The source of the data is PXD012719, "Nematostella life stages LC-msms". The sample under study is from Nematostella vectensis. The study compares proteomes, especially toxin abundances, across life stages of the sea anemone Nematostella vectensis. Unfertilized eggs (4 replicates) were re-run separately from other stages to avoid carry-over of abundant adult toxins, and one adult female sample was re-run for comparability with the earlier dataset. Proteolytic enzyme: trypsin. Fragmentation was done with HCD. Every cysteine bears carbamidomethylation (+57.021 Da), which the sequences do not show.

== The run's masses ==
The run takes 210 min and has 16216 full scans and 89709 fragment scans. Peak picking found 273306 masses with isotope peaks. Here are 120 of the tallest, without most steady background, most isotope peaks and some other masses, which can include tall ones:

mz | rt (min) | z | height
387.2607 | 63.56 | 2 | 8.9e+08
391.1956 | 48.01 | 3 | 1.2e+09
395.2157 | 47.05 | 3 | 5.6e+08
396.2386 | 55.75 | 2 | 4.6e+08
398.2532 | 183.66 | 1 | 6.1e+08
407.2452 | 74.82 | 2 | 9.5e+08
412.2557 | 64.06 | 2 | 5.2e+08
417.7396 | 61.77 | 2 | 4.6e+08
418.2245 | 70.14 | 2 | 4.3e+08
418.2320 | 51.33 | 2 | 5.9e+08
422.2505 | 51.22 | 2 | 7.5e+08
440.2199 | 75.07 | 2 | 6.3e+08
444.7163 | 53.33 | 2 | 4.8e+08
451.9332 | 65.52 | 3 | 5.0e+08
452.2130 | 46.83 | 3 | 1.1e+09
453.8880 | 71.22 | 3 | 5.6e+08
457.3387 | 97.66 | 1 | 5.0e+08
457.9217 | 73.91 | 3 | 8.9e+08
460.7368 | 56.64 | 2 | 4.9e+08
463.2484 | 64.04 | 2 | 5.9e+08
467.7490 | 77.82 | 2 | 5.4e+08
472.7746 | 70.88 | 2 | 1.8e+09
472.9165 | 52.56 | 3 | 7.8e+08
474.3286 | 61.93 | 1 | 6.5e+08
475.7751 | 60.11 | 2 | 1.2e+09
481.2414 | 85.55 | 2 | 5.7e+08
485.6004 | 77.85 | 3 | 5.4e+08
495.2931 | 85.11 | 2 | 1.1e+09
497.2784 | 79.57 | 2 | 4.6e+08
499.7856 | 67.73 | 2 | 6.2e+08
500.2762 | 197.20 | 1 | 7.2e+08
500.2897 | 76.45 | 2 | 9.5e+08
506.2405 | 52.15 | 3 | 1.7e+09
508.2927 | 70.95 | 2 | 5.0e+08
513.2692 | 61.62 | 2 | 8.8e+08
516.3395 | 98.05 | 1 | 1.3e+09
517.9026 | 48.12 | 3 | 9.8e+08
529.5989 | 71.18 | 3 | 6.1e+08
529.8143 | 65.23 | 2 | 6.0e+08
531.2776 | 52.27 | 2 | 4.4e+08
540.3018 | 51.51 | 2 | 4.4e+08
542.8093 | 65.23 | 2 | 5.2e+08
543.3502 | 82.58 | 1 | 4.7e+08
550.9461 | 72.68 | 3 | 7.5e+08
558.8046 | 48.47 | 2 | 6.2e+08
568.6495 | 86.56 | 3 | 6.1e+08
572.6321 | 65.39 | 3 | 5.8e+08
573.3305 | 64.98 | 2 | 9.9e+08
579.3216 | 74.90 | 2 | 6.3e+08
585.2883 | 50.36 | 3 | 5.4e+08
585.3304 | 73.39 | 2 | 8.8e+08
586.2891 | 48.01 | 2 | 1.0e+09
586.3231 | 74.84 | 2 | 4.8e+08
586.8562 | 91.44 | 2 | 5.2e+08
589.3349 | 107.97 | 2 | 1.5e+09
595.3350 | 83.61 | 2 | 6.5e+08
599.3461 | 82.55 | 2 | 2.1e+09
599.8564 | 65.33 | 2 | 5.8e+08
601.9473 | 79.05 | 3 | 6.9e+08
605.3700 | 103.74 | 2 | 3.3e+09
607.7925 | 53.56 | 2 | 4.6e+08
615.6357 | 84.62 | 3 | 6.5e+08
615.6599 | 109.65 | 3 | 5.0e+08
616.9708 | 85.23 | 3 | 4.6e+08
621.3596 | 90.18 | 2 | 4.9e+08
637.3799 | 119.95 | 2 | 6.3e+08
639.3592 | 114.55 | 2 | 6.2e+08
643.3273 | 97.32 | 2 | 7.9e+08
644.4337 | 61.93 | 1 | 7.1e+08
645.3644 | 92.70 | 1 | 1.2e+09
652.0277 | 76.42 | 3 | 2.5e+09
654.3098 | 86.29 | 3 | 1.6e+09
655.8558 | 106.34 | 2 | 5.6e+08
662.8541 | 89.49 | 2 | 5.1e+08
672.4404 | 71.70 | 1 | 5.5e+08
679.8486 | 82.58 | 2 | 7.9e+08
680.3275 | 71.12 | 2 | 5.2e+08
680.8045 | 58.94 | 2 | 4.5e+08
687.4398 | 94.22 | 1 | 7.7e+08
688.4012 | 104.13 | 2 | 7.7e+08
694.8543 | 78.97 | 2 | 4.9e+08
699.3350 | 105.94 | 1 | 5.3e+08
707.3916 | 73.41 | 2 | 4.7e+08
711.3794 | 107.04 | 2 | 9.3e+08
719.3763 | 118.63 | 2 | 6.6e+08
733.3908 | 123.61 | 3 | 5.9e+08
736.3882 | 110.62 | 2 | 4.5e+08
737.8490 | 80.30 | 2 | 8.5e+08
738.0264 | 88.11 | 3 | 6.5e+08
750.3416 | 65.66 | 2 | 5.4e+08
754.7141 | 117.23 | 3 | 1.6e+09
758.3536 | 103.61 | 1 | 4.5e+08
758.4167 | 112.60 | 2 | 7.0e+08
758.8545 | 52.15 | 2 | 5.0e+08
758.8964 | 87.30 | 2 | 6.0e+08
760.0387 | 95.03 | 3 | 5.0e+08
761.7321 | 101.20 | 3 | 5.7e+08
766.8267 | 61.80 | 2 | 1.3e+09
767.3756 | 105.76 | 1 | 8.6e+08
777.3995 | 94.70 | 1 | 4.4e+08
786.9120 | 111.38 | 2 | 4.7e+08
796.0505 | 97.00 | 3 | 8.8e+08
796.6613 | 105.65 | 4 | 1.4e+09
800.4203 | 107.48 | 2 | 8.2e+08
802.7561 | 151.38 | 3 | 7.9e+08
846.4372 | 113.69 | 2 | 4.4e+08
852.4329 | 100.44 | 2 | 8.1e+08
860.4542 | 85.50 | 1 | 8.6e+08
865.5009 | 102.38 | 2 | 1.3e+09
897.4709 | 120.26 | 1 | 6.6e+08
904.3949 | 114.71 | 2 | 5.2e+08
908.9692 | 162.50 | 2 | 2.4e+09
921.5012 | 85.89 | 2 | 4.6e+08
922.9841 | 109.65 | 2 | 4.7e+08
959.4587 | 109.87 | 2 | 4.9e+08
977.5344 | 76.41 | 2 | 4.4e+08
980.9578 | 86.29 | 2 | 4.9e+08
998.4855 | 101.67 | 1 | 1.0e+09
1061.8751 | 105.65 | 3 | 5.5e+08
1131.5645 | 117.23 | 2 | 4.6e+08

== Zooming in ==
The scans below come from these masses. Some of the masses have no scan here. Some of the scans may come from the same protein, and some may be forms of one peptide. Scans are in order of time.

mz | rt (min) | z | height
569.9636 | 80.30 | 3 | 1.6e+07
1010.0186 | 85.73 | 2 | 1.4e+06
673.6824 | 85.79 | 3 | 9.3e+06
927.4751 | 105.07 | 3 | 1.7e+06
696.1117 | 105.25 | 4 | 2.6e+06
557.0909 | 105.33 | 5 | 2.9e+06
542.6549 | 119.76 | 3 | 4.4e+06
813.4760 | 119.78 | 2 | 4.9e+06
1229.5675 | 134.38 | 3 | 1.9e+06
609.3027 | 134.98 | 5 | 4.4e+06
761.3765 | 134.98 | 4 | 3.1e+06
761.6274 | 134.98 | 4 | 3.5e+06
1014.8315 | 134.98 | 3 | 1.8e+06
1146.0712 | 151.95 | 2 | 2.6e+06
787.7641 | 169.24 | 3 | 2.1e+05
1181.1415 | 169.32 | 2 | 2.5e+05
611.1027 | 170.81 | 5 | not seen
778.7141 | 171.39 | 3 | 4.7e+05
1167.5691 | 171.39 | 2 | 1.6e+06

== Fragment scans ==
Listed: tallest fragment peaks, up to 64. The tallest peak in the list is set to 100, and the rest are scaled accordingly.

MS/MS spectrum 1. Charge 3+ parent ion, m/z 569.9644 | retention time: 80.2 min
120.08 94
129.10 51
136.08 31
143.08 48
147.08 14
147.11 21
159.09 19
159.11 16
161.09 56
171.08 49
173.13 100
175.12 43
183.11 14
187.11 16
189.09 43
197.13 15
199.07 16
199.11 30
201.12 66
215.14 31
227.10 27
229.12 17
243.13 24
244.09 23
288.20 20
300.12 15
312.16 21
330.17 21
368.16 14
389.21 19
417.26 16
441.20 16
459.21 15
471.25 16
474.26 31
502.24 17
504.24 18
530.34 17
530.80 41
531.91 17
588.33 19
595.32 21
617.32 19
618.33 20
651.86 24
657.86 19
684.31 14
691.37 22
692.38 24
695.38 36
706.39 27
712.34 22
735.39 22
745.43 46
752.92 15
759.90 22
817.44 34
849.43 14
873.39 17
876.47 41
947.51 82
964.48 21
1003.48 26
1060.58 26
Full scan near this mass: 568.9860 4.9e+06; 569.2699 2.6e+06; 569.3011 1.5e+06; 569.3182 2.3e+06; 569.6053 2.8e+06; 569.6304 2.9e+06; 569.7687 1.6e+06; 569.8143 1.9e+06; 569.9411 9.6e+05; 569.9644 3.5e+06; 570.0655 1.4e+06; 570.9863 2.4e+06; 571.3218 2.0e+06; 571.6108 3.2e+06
Annotation:
ion	m/z
a2	161.09
b2-H2O	171.08
y1	175.12
b2	189.09
b3-H2O	300.12
int ESL-H2O	312.16
int ESL	330.17
y3	417.26
int ESLE	459.21
y8++	474.26
y4	530.34
y9++	530.80
y10++	595.32
y11++	651.86
y12++	695.38
y6	745.43
y13++	759.90
y7	876.47
y8	947.51
y9	1060.58
Leading candidate: STESLEIAMSQLNKR as its M+1 isotope
Confidence: high

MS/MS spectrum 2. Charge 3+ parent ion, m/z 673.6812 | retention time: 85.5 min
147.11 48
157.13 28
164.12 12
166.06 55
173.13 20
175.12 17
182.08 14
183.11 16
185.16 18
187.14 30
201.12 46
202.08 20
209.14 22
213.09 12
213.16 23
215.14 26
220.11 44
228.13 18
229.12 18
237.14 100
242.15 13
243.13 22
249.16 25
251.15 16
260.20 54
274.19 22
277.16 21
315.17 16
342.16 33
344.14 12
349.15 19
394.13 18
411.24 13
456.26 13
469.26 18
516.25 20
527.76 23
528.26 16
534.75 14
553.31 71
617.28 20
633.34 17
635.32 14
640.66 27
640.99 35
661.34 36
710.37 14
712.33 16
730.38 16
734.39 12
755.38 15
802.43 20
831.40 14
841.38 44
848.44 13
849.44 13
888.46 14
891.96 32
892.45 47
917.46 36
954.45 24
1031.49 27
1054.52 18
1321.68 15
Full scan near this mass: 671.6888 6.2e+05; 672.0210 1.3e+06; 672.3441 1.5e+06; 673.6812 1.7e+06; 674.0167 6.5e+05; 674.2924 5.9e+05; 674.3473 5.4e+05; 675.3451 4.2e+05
Annotation:
ion	m/z
y1	147.11
a2	209.14
b2	237.14
y2	260.20
int SNF	349.15
y9++	527.76
y17+++	640.66
y17+++ isotope	640.99
y12++	661.34
b13++	730.38
b7	755.38
y7	802.43
y15++	848.44
y16++	891.96
y16++ isotope	892.45
y8	917.46
y9	1054.52
y12	1321.68
Leading candidate: VHSNFLGPLHDLEANDLK
Confidence: high

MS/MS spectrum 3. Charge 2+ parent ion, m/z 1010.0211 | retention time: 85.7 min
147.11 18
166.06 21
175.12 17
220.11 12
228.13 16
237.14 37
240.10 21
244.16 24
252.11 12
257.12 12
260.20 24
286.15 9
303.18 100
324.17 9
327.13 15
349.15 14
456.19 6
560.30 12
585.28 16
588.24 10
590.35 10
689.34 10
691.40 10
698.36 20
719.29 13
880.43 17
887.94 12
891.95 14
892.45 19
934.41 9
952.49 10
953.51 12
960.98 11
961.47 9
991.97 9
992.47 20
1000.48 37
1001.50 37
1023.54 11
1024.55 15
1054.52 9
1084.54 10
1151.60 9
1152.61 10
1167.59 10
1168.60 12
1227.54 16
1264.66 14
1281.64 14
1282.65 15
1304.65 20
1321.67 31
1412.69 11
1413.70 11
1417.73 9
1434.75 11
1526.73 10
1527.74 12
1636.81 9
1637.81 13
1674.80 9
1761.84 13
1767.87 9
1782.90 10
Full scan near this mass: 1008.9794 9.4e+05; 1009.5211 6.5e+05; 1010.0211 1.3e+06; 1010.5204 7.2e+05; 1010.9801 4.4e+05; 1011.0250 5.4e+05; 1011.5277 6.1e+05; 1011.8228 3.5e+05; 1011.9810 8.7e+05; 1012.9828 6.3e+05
Same neutral mass as scan 2, at another charge and at about the same time. The peaks in common include that scan's b2, y1, y2, y9, y12 and y16++.
Annotation:
ion	m/z
y1	147.11
b2	237.14
y2	260.20
b3	324.17
int SNF	349.15
y5	560.30
b5	585.28
y6	689.34
b6	698.36
b16++	880.43
y16++	891.95
y16++ isotope	892.45
precursor-NH3++	1001.50
y9	1054.52
y10	1167.59
y10 isotope	1168.60
y11	1264.66
y12-NH3	1304.65
y12	1321.67
y13-NH3	1417.73
y13	1434.75
y16	1782.90
Leading candidate: VHSNFLGPLHDLEANDLK
Confidence: high

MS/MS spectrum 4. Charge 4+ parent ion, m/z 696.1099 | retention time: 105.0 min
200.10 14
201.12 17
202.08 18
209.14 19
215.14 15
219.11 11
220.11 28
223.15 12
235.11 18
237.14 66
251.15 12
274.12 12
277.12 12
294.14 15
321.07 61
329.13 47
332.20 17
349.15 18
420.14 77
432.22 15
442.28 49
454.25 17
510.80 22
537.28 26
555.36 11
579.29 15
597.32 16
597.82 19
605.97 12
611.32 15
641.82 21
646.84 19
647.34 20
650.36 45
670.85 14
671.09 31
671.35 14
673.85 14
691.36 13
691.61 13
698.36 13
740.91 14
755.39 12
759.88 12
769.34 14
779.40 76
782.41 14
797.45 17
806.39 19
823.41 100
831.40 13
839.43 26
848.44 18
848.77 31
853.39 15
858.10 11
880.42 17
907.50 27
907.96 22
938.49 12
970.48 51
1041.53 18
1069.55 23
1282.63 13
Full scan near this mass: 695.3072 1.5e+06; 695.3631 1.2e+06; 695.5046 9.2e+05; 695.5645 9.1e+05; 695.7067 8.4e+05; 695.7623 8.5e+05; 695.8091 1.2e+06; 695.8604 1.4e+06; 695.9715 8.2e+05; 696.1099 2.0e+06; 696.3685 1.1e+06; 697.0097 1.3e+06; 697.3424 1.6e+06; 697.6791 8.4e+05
Annotation:
ion	m/z
a2	209.14
b2	237.14
int SNF	349.15
y7++	454.25
y8++	510.80
y4	537.28
y5	650.36
y23++++	670.85
y23++++ isotope	671.09
y23++++ 2nd isotope	671.35
precursor-NH3++++	691.36
precursor-NH3++++ isotope	691.61
b6	698.36
b7	755.39
y6	779.40
y14++	839.43
y22+++	848.44
y22+++ isotope	848.77
b16++	880.42
y7	907.50
y15++	907.96
y18++	1041.53
Leading candidate: VHSNFLGPLHDLEANDLKELTFNR as its M+2 isotope
Confidence: fairly high

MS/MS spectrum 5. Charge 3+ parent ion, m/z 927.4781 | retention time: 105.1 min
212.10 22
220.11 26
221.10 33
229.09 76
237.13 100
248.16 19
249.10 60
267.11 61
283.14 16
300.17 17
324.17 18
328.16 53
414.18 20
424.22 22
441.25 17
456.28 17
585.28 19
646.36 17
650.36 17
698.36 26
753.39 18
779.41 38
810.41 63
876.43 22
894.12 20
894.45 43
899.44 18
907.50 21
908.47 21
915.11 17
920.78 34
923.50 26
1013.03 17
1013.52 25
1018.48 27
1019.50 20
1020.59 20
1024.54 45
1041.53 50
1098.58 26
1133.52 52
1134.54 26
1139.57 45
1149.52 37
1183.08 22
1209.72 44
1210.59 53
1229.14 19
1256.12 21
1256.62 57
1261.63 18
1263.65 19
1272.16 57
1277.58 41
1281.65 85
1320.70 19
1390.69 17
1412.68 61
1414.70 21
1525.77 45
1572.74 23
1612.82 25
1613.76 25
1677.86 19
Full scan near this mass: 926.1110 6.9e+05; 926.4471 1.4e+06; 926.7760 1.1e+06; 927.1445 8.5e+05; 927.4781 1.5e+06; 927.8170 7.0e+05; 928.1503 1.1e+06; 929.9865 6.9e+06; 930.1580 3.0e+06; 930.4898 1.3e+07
Annotation:
ion	m/z
b2	237.13
b3	324.17
b5	585.28
y5	650.36
b6	698.36
y6	779.41
y23+++	894.12
y15-NH3++	899.44
y7	907.50
y17++	1013.03
y8	1020.59
y18++	1041.53
y22-NH3++	1263.65
y22++	1272.16
y11	1320.70
y14	1677.86
Leading candidate: VHSNFLGPLHDLEANDLKELTFNR as its M+1 isotope
Confidence: fairly high

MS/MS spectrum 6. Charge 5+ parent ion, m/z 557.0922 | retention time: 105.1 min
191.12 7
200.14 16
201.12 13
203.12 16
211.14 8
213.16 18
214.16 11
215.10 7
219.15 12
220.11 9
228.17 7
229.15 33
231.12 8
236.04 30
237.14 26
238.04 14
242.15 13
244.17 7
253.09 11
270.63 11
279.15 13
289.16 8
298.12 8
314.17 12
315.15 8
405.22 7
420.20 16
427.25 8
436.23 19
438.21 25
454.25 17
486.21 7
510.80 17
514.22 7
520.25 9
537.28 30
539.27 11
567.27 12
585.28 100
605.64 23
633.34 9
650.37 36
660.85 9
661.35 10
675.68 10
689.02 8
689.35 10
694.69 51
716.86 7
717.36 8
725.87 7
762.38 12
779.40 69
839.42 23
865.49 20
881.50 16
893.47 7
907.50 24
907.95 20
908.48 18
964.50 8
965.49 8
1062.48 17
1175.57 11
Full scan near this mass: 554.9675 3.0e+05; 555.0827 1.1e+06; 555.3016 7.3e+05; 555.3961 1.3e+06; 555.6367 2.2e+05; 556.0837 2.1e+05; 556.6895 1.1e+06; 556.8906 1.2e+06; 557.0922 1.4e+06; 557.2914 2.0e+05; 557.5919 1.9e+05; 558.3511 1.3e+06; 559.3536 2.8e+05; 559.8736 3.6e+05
Annotation:
ion	m/z
int PL	211.14
b2	237.14
int HD	253.09
y2	289.16
int LEA	314.17
int GPLH	405.22
b4-H2O	420.20
y3	436.23
b4	438.21
y7++	454.25
int HSNF	486.21
y8++	510.80
y4-NH3	520.25
y4	537.28
b5-H2O	567.27
b5	585.28
y15+++	605.64
y5-NH3	633.34
y5	650.37
y11++	660.85
y11++ isotope	661.35
y17+++	675.68
y18+++	694.69
y12-NH3++	716.86
y6-NH3	762.38
y6	779.40
y14++	839.42
y7	907.50
y15++	907.95
y16++	964.50
Leading candidate: VHSNFLGPLHDLEANDLKELTFNR as its M+2 isotope
Confidence: high

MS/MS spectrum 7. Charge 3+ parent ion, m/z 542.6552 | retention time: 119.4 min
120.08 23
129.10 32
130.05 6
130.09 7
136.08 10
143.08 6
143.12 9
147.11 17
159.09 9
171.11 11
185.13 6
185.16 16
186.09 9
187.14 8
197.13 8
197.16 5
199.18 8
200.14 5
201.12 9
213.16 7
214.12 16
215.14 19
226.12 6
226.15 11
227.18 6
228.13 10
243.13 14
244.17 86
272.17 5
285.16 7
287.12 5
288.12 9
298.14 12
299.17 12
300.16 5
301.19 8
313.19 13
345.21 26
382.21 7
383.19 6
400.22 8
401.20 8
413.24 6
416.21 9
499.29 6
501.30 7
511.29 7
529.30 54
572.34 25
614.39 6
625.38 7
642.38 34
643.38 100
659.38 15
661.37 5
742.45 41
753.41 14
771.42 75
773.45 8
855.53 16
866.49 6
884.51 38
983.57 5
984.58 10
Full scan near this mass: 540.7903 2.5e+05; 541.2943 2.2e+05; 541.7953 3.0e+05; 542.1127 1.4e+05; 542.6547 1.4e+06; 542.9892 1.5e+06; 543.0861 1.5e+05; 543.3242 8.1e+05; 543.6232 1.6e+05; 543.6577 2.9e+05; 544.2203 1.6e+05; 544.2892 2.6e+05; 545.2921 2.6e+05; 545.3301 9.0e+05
Annotation:
ion	m/z
y1-H2O	129.10
y1-NH3	130.09
int VA-CO	143.12
y1	147.11
int VA	171.11
int AL	185.13
int LV-CO	185.16
int AN	186.09
int LT-CO	187.14
int LT-H2O	197.13
int LI-CO	199.18
int NL-CO	200.14
int LV	213.16
int LT	215.14
y2-H2O	226.15
int LI	227.18
int NL	228.13
int IE	243.13
y2	244.17
int VAN	285.16
int TDA	288.12
int ANL	299.17
int DAL	300.16
y3	345.21
int ANLT	400.22
int TDAL	401.20
b4	416.21
a5	501.30
b5-H2O	511.29
b5	529.30
y5	572.34
a6	614.39
b6	642.38
y6	643.38
y7	742.45
b7-H2O	753.41
b7	771.42
y8	855.53
b8-H2O	866.49
b8	884.51
b9	983.57
y9	984.58
Leading candidate: KTDALIELVANLTPK
Confidence: high

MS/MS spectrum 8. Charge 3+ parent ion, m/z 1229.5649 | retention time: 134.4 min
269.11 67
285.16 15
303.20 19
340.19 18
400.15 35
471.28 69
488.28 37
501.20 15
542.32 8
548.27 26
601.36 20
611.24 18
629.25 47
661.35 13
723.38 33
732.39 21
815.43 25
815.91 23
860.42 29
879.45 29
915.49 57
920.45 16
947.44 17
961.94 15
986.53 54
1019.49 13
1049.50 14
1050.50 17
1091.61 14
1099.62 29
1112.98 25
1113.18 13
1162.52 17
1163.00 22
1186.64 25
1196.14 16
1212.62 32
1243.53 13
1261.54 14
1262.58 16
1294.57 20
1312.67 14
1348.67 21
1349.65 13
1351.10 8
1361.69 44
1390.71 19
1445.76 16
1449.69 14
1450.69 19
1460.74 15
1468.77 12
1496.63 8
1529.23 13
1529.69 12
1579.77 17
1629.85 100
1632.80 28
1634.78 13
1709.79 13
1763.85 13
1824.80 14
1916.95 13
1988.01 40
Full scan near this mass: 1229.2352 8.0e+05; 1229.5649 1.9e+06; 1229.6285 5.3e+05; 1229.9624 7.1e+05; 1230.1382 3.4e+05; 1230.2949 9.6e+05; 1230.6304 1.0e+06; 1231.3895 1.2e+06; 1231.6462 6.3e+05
Annotation:
ion	m/z
b2	269.11
int GQV	285.16
y3	303.20
b3	400.15
y5	488.28
b4	501.20
y6	601.36
b5-H2O	611.24
b5	629.25
y9	915.49
y10	986.53
y11	1099.62
b19++	1112.98
b10-H2O	1243.53
b10	1261.54
y25-NH3++	1349.65
y13	1361.69
y14	1460.74
y16	1632.80
y30-NH3++	1634.78
y17	1763.85
y19-NH3	1916.95
Leading candidate: MHMTQPDEKYPYTEGLMGDVMMLAGQEIGQVGK as its M+2 isotope
Confidence: fairly high

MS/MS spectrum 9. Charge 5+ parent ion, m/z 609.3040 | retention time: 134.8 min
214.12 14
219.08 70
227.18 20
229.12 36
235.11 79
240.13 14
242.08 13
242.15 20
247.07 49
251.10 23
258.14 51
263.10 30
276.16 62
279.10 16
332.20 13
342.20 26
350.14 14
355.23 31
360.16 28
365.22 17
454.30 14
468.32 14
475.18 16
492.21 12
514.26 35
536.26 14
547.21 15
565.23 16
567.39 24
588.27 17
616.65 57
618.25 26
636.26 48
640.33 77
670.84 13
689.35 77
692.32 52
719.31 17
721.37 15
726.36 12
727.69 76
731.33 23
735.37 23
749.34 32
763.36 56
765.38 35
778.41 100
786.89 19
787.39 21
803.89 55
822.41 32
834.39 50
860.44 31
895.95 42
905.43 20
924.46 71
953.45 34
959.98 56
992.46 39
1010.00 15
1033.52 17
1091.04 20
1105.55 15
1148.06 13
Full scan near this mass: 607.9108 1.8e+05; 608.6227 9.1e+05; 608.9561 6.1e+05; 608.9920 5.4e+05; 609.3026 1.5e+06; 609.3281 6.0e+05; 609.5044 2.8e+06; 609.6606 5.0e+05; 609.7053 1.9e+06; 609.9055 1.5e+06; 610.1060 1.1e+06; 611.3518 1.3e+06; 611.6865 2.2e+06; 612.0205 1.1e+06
Annotation:
ion	m/z
int AAA	214.12
int LL	227.18
int LD	229.12
int YA	235.11
b3-H2O	242.08
int GAL	242.15
int DY-CO	251.10
y2-H2O	258.14
int DF	263.10
y2	276.16
int DY	279.10
int LLD	342.20
int DYA	350.14
y8++	514.26
y13+++	536.26
b6-H2O	547.21
b6	565.23
y16+++	616.65
b7-H2O	618.25
b7	636.26
y17+++	640.33
y11++	670.84
y18+++	689.35
y12-H2O++	726.36
y19+++	727.69
b8-H2O	731.33
y12++	735.37
b8	749.34
y20+++	765.38
b16++	787.39
y13++	803.89
y14++	860.44
y15++	895.95
y16++	924.46
y17++	959.98
y18++	1033.52
y19++	1091.04
Leading candidate: GSDYAAALLDFAGALHELAETRHELDEK
Confidence: high

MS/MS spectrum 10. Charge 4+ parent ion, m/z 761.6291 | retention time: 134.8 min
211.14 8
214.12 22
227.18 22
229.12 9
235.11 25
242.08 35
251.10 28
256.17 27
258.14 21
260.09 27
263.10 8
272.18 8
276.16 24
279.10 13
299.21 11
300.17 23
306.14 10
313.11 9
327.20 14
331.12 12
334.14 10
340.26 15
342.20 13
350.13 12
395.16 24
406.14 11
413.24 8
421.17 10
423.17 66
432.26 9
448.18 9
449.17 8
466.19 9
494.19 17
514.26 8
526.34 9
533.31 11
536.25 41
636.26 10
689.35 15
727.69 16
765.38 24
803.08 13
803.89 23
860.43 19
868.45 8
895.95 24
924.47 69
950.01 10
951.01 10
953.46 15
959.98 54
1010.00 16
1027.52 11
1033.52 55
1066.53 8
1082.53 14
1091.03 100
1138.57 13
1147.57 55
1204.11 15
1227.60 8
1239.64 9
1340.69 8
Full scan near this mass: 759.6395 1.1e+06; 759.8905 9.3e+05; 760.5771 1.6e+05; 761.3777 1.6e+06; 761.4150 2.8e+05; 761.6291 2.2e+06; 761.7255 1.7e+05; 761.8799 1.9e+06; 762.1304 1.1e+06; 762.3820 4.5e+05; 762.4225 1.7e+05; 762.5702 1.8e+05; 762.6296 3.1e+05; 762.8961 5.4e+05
Annotation:
ion	m/z
int AAA	214.12
int LL	227.18
int LD	229.12
int YA	235.11
b3-H2O	242.08
int DY-CO	251.10
int AAL	256.17
y2-H2O	258.14
b3	260.09
int DF	263.10
y2	276.16
int DY	279.10
int YAA	306.14
int AAAL	327.20
int DFA	334.14
int LLD	342.20
int DYA	350.13
int DYAA	421.17
a5	466.19
b5	494.19
y8++	514.26
b7	636.26
y18+++	689.35
y19+++	727.69
y20+++	765.38
y21+++	803.08
y13++	803.89
y14++	860.43
y15++	895.95
y16++	924.47
y17++	959.98
y8	1027.52
y18++	1033.52
y19-NH3++	1082.53
y19++	1091.03
y20++	1147.57
y21++	1204.11
y10	1227.60
y22++	1239.64
y11	1340.69
Leading candidate: GSDYAAALLDFAGALHELAETRHELDEK as its M+1 isotope
Confidence: high

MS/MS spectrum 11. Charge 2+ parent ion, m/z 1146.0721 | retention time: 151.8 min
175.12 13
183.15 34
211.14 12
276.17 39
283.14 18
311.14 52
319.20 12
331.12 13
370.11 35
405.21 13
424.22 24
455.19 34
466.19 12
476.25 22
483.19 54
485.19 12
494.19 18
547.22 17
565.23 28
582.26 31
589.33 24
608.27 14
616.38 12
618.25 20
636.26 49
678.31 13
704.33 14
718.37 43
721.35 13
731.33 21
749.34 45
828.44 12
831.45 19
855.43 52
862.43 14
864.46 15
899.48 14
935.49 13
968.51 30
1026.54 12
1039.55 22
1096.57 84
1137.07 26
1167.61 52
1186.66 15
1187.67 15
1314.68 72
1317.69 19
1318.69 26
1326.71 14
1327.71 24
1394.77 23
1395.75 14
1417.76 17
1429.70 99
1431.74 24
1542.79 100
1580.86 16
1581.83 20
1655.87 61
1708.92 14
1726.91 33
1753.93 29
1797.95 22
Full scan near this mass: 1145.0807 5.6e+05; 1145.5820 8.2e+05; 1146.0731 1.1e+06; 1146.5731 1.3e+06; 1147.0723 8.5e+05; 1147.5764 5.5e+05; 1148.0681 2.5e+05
Relative to scan 9, this peptide measures about 751.35 Da lighter. Shared peaks include scan 9's b6, b7 and b8.
Annotation:
ion	m/z
y1	175.12
y2	276.17
y3	405.21
a5	466.19
y4	476.25
b5	494.19
b6-H2O	547.22
b6	565.23
y5	589.33
a7	608.27
b7-H2O	618.25
b7	636.26
y6	718.37
a8	721.35
b8-H2O	731.33
b8	749.34
y15++	828.44
y7	855.43
b9	862.43
y17++	899.48
y8	968.51
y9	1039.55
y10	1096.57
y11	1167.61
y12	1314.68
y13	1429.70
y14	1542.79
y15	1655.87
y16	1726.91
y17	1797.95
Leading candidate: GSDYAAALLDFAGALHELAETR
Confidence: high

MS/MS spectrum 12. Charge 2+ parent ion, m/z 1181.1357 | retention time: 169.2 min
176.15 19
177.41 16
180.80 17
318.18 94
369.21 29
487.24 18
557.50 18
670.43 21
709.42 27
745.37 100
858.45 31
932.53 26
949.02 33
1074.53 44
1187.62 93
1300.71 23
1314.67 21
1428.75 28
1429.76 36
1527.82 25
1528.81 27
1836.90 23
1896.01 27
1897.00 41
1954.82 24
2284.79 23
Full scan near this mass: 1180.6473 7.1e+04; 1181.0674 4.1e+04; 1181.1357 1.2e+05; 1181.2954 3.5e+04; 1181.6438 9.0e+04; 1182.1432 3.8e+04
Annotation:
ion	m/z
b3	318.18
int PSAL	369.21
y7	745.37
y8	858.45
b9	932.53
y18++	949.02
y10	1074.53
y11	1187.62
y12	1300.71
y13	1429.76
y14	1528.81
b18-H2O	1896.01
y18	1897.00
Leading candidate: FGIFPSALVQ[+0.9840]ILTDLPAEEATK
Confidence: fairly high

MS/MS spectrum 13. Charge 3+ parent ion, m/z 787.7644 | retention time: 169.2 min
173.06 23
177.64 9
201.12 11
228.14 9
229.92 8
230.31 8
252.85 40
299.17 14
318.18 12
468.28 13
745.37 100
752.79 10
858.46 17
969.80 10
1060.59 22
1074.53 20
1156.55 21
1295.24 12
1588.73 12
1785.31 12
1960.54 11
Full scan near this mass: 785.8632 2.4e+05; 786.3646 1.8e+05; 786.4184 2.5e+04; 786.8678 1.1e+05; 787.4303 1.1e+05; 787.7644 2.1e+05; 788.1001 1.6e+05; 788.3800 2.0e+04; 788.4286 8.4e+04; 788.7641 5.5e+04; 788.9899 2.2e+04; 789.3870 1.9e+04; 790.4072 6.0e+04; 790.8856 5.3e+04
Annotation:
ion	m/z
int VQ	228.14
b3	318.18
int PSALV	468.28
y7	745.37
y8	858.46
b10	1060.59
y10	1074.53
Leading candidate: FGIFPSALVQILTDLPAEEATK as its M+1 isotope
Confidence: low

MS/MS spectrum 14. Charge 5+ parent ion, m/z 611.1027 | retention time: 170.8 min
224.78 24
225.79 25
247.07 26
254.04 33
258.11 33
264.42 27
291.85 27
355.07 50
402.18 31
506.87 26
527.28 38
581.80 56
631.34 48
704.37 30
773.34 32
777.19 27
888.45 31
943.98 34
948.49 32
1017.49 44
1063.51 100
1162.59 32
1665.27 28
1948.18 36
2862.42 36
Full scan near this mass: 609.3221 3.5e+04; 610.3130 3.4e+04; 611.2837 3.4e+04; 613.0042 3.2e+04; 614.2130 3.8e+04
Annotation:
ion	m/z
int MD	247.07
int EQ	258.11
int QLC	402.18
b5	527.28
y9++	581.80
y10++	631.34
y5	704.37
b7	773.34
y14++	888.45
y15-NH3++	943.98
y7	948.49
b9	1017.49
y8	1063.51
y9	1162.59
Leading candidate: LLGNEMDMIEQLCQLVVDMLEYHKK as its M+2 isotope
Confidence: low
Other contenders: LLGNEMDMIEQ[+0.9840]LCQLVVDMLEYHKK as its M+1 isotope [very low]; LLGNEMDMIEQLCQ[+0.9840]LVVDMLEYHKK as its M+1 isotope [very low]
A deamidated peptide is hard to tell from a heavier isotope of the unmodified one.

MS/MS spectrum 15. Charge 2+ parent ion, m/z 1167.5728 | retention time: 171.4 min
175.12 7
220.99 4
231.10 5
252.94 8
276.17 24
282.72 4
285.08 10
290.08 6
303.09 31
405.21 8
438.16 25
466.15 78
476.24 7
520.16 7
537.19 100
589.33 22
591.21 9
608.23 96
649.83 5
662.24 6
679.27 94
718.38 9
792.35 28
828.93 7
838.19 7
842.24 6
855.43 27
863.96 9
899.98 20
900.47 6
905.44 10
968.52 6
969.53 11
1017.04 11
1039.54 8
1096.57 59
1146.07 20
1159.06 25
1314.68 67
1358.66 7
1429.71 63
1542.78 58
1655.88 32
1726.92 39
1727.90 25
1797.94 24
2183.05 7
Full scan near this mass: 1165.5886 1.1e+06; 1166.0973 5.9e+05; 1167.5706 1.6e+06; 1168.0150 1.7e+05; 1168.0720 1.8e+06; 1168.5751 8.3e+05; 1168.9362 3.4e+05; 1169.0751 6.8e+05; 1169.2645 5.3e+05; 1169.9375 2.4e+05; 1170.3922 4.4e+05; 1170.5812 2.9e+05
Against scan 11, the neutral mass is about 43.00 Da heavier. Recurring here: that scan's y9, y10, y12, y13, y14, y15, y16 and y17. Moved by the same mass: scan 11's b5 to 537.19, b6 to 608.23, b7 to 679.27, b8 to 792.35, b9 to 905.44.
Annotation:
ion	m/z
y1	175.12
int ET	231.10
y2	276.17
b3-H2O	285.08
b3	303.09
y3	405.21
a4	438.16
b4	466.15
y4	476.24
b5	537.19
y5	589.33
b6	608.23
b7	679.27
y6	718.38
b8	792.35
y7	855.43
y16++	863.96
b9	905.44
y8	968.52
y9	1039.54
y10	1096.57
precursor-NH3++	1159.06
y12	1314.68
y13	1429.71
y14	1542.78
y15	1655.88
y16	1726.92
y17	1797.94
Leading candidate: [+43.0058]-GSDYAAALLDFAGALHELAETR
Confidence: fairly high

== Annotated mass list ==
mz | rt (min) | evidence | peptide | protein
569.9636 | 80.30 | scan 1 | STESLEIAMSQLNKR as its M+1 isotope | Uncharacterized protein (A7RMW0)
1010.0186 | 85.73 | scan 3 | VHSNFLGPLHDLEANDLK | Uncharacterized protein (A7RMW0)
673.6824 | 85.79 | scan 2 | VHSNFLGPLHDLEANDLK | Uncharacterized protein (A7RMW0)
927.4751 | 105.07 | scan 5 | VHSNFLGPLHDLEANDLKELTFNR as its M+1 isotope | Uncharacterized protein (A7RMW0)
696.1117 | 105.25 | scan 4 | VHSNFLGPLHDLEANDLKELTFNR as its M+2 isotope | Uncharacterized protein (A7RMW0)
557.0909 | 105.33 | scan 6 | VHSNFLGPLHDLEANDLKELTFNR as its M+2 isotope | Uncharacterized protein (A7RMW0)
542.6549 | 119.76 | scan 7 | KTDALIELVANLTPK | Uncharacterized protein (A7RMW0)
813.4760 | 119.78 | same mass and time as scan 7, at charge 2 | KTDALIELVANLTPK | Uncharacterized protein (A7RMW0)
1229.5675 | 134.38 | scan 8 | MHMTQPDEKYPYTEGLMGDVMMLAGQEIGQVGK as its M+2 isotope | Uncharacterized protein (A7RMW0)
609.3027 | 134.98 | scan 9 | GSDYAAALLDFAGALHELAETRHELDEK | Uncharacterized protein (A7RMW0)
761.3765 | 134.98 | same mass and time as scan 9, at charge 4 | GSDYAAALLDFAGALHELAETRHELDEK | Uncharacterized protein (A7RMW0)
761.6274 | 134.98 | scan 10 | GSDYAAALLDFAGALHELAETRHELDEK as its M+1 isotope | Uncharacterized protein (A7RMW0)
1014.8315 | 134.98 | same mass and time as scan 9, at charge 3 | GSDYAAALLDFAGALHELAETRHELDEK | Uncharacterized protein (A7RMW0)
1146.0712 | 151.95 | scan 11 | GSDYAAALLDFAGALHELAETR | Uncharacterized protein (A7RMW0)
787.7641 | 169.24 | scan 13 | FGIFPSALVQILTDLPAEEATK as its M+1 isotope (uncertain) | Uncharacterized protein (A7RMW0), if the peptide is right
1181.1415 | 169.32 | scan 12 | FGIFPSALVQ[+0.9840]ILTDLPAEEATK | Uncharacterized protein (A7RMW0)
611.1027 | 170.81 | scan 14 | LLGNEMDMIEQLCQLVVDMLEYHKK as its M+2 isotope (uncertain) | Uncharacterized protein (A7RMW0)
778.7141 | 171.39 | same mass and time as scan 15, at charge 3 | [+43.0058]-GSDYAAALLDFAGALHELAETR | Uncharacterized protein (A7RMW0)
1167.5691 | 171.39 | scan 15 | [+43.0058]-GSDYAAALLDFAGALHELAETR | Uncharacterized protein (A7RMW0)

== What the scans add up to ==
- Scans 1, 2, 3, 4, 5, 6, 7, 8, 9, 10, 11, 12, 14 and 15: 9 peptides of Uncharacterized protein (NEMVEDRAFT_v1g160716, A7RMW0). These scans cover residues 41-55, 72-156, 202-241 and 335-356 of its 356 residues. Scan 13 may belong here too.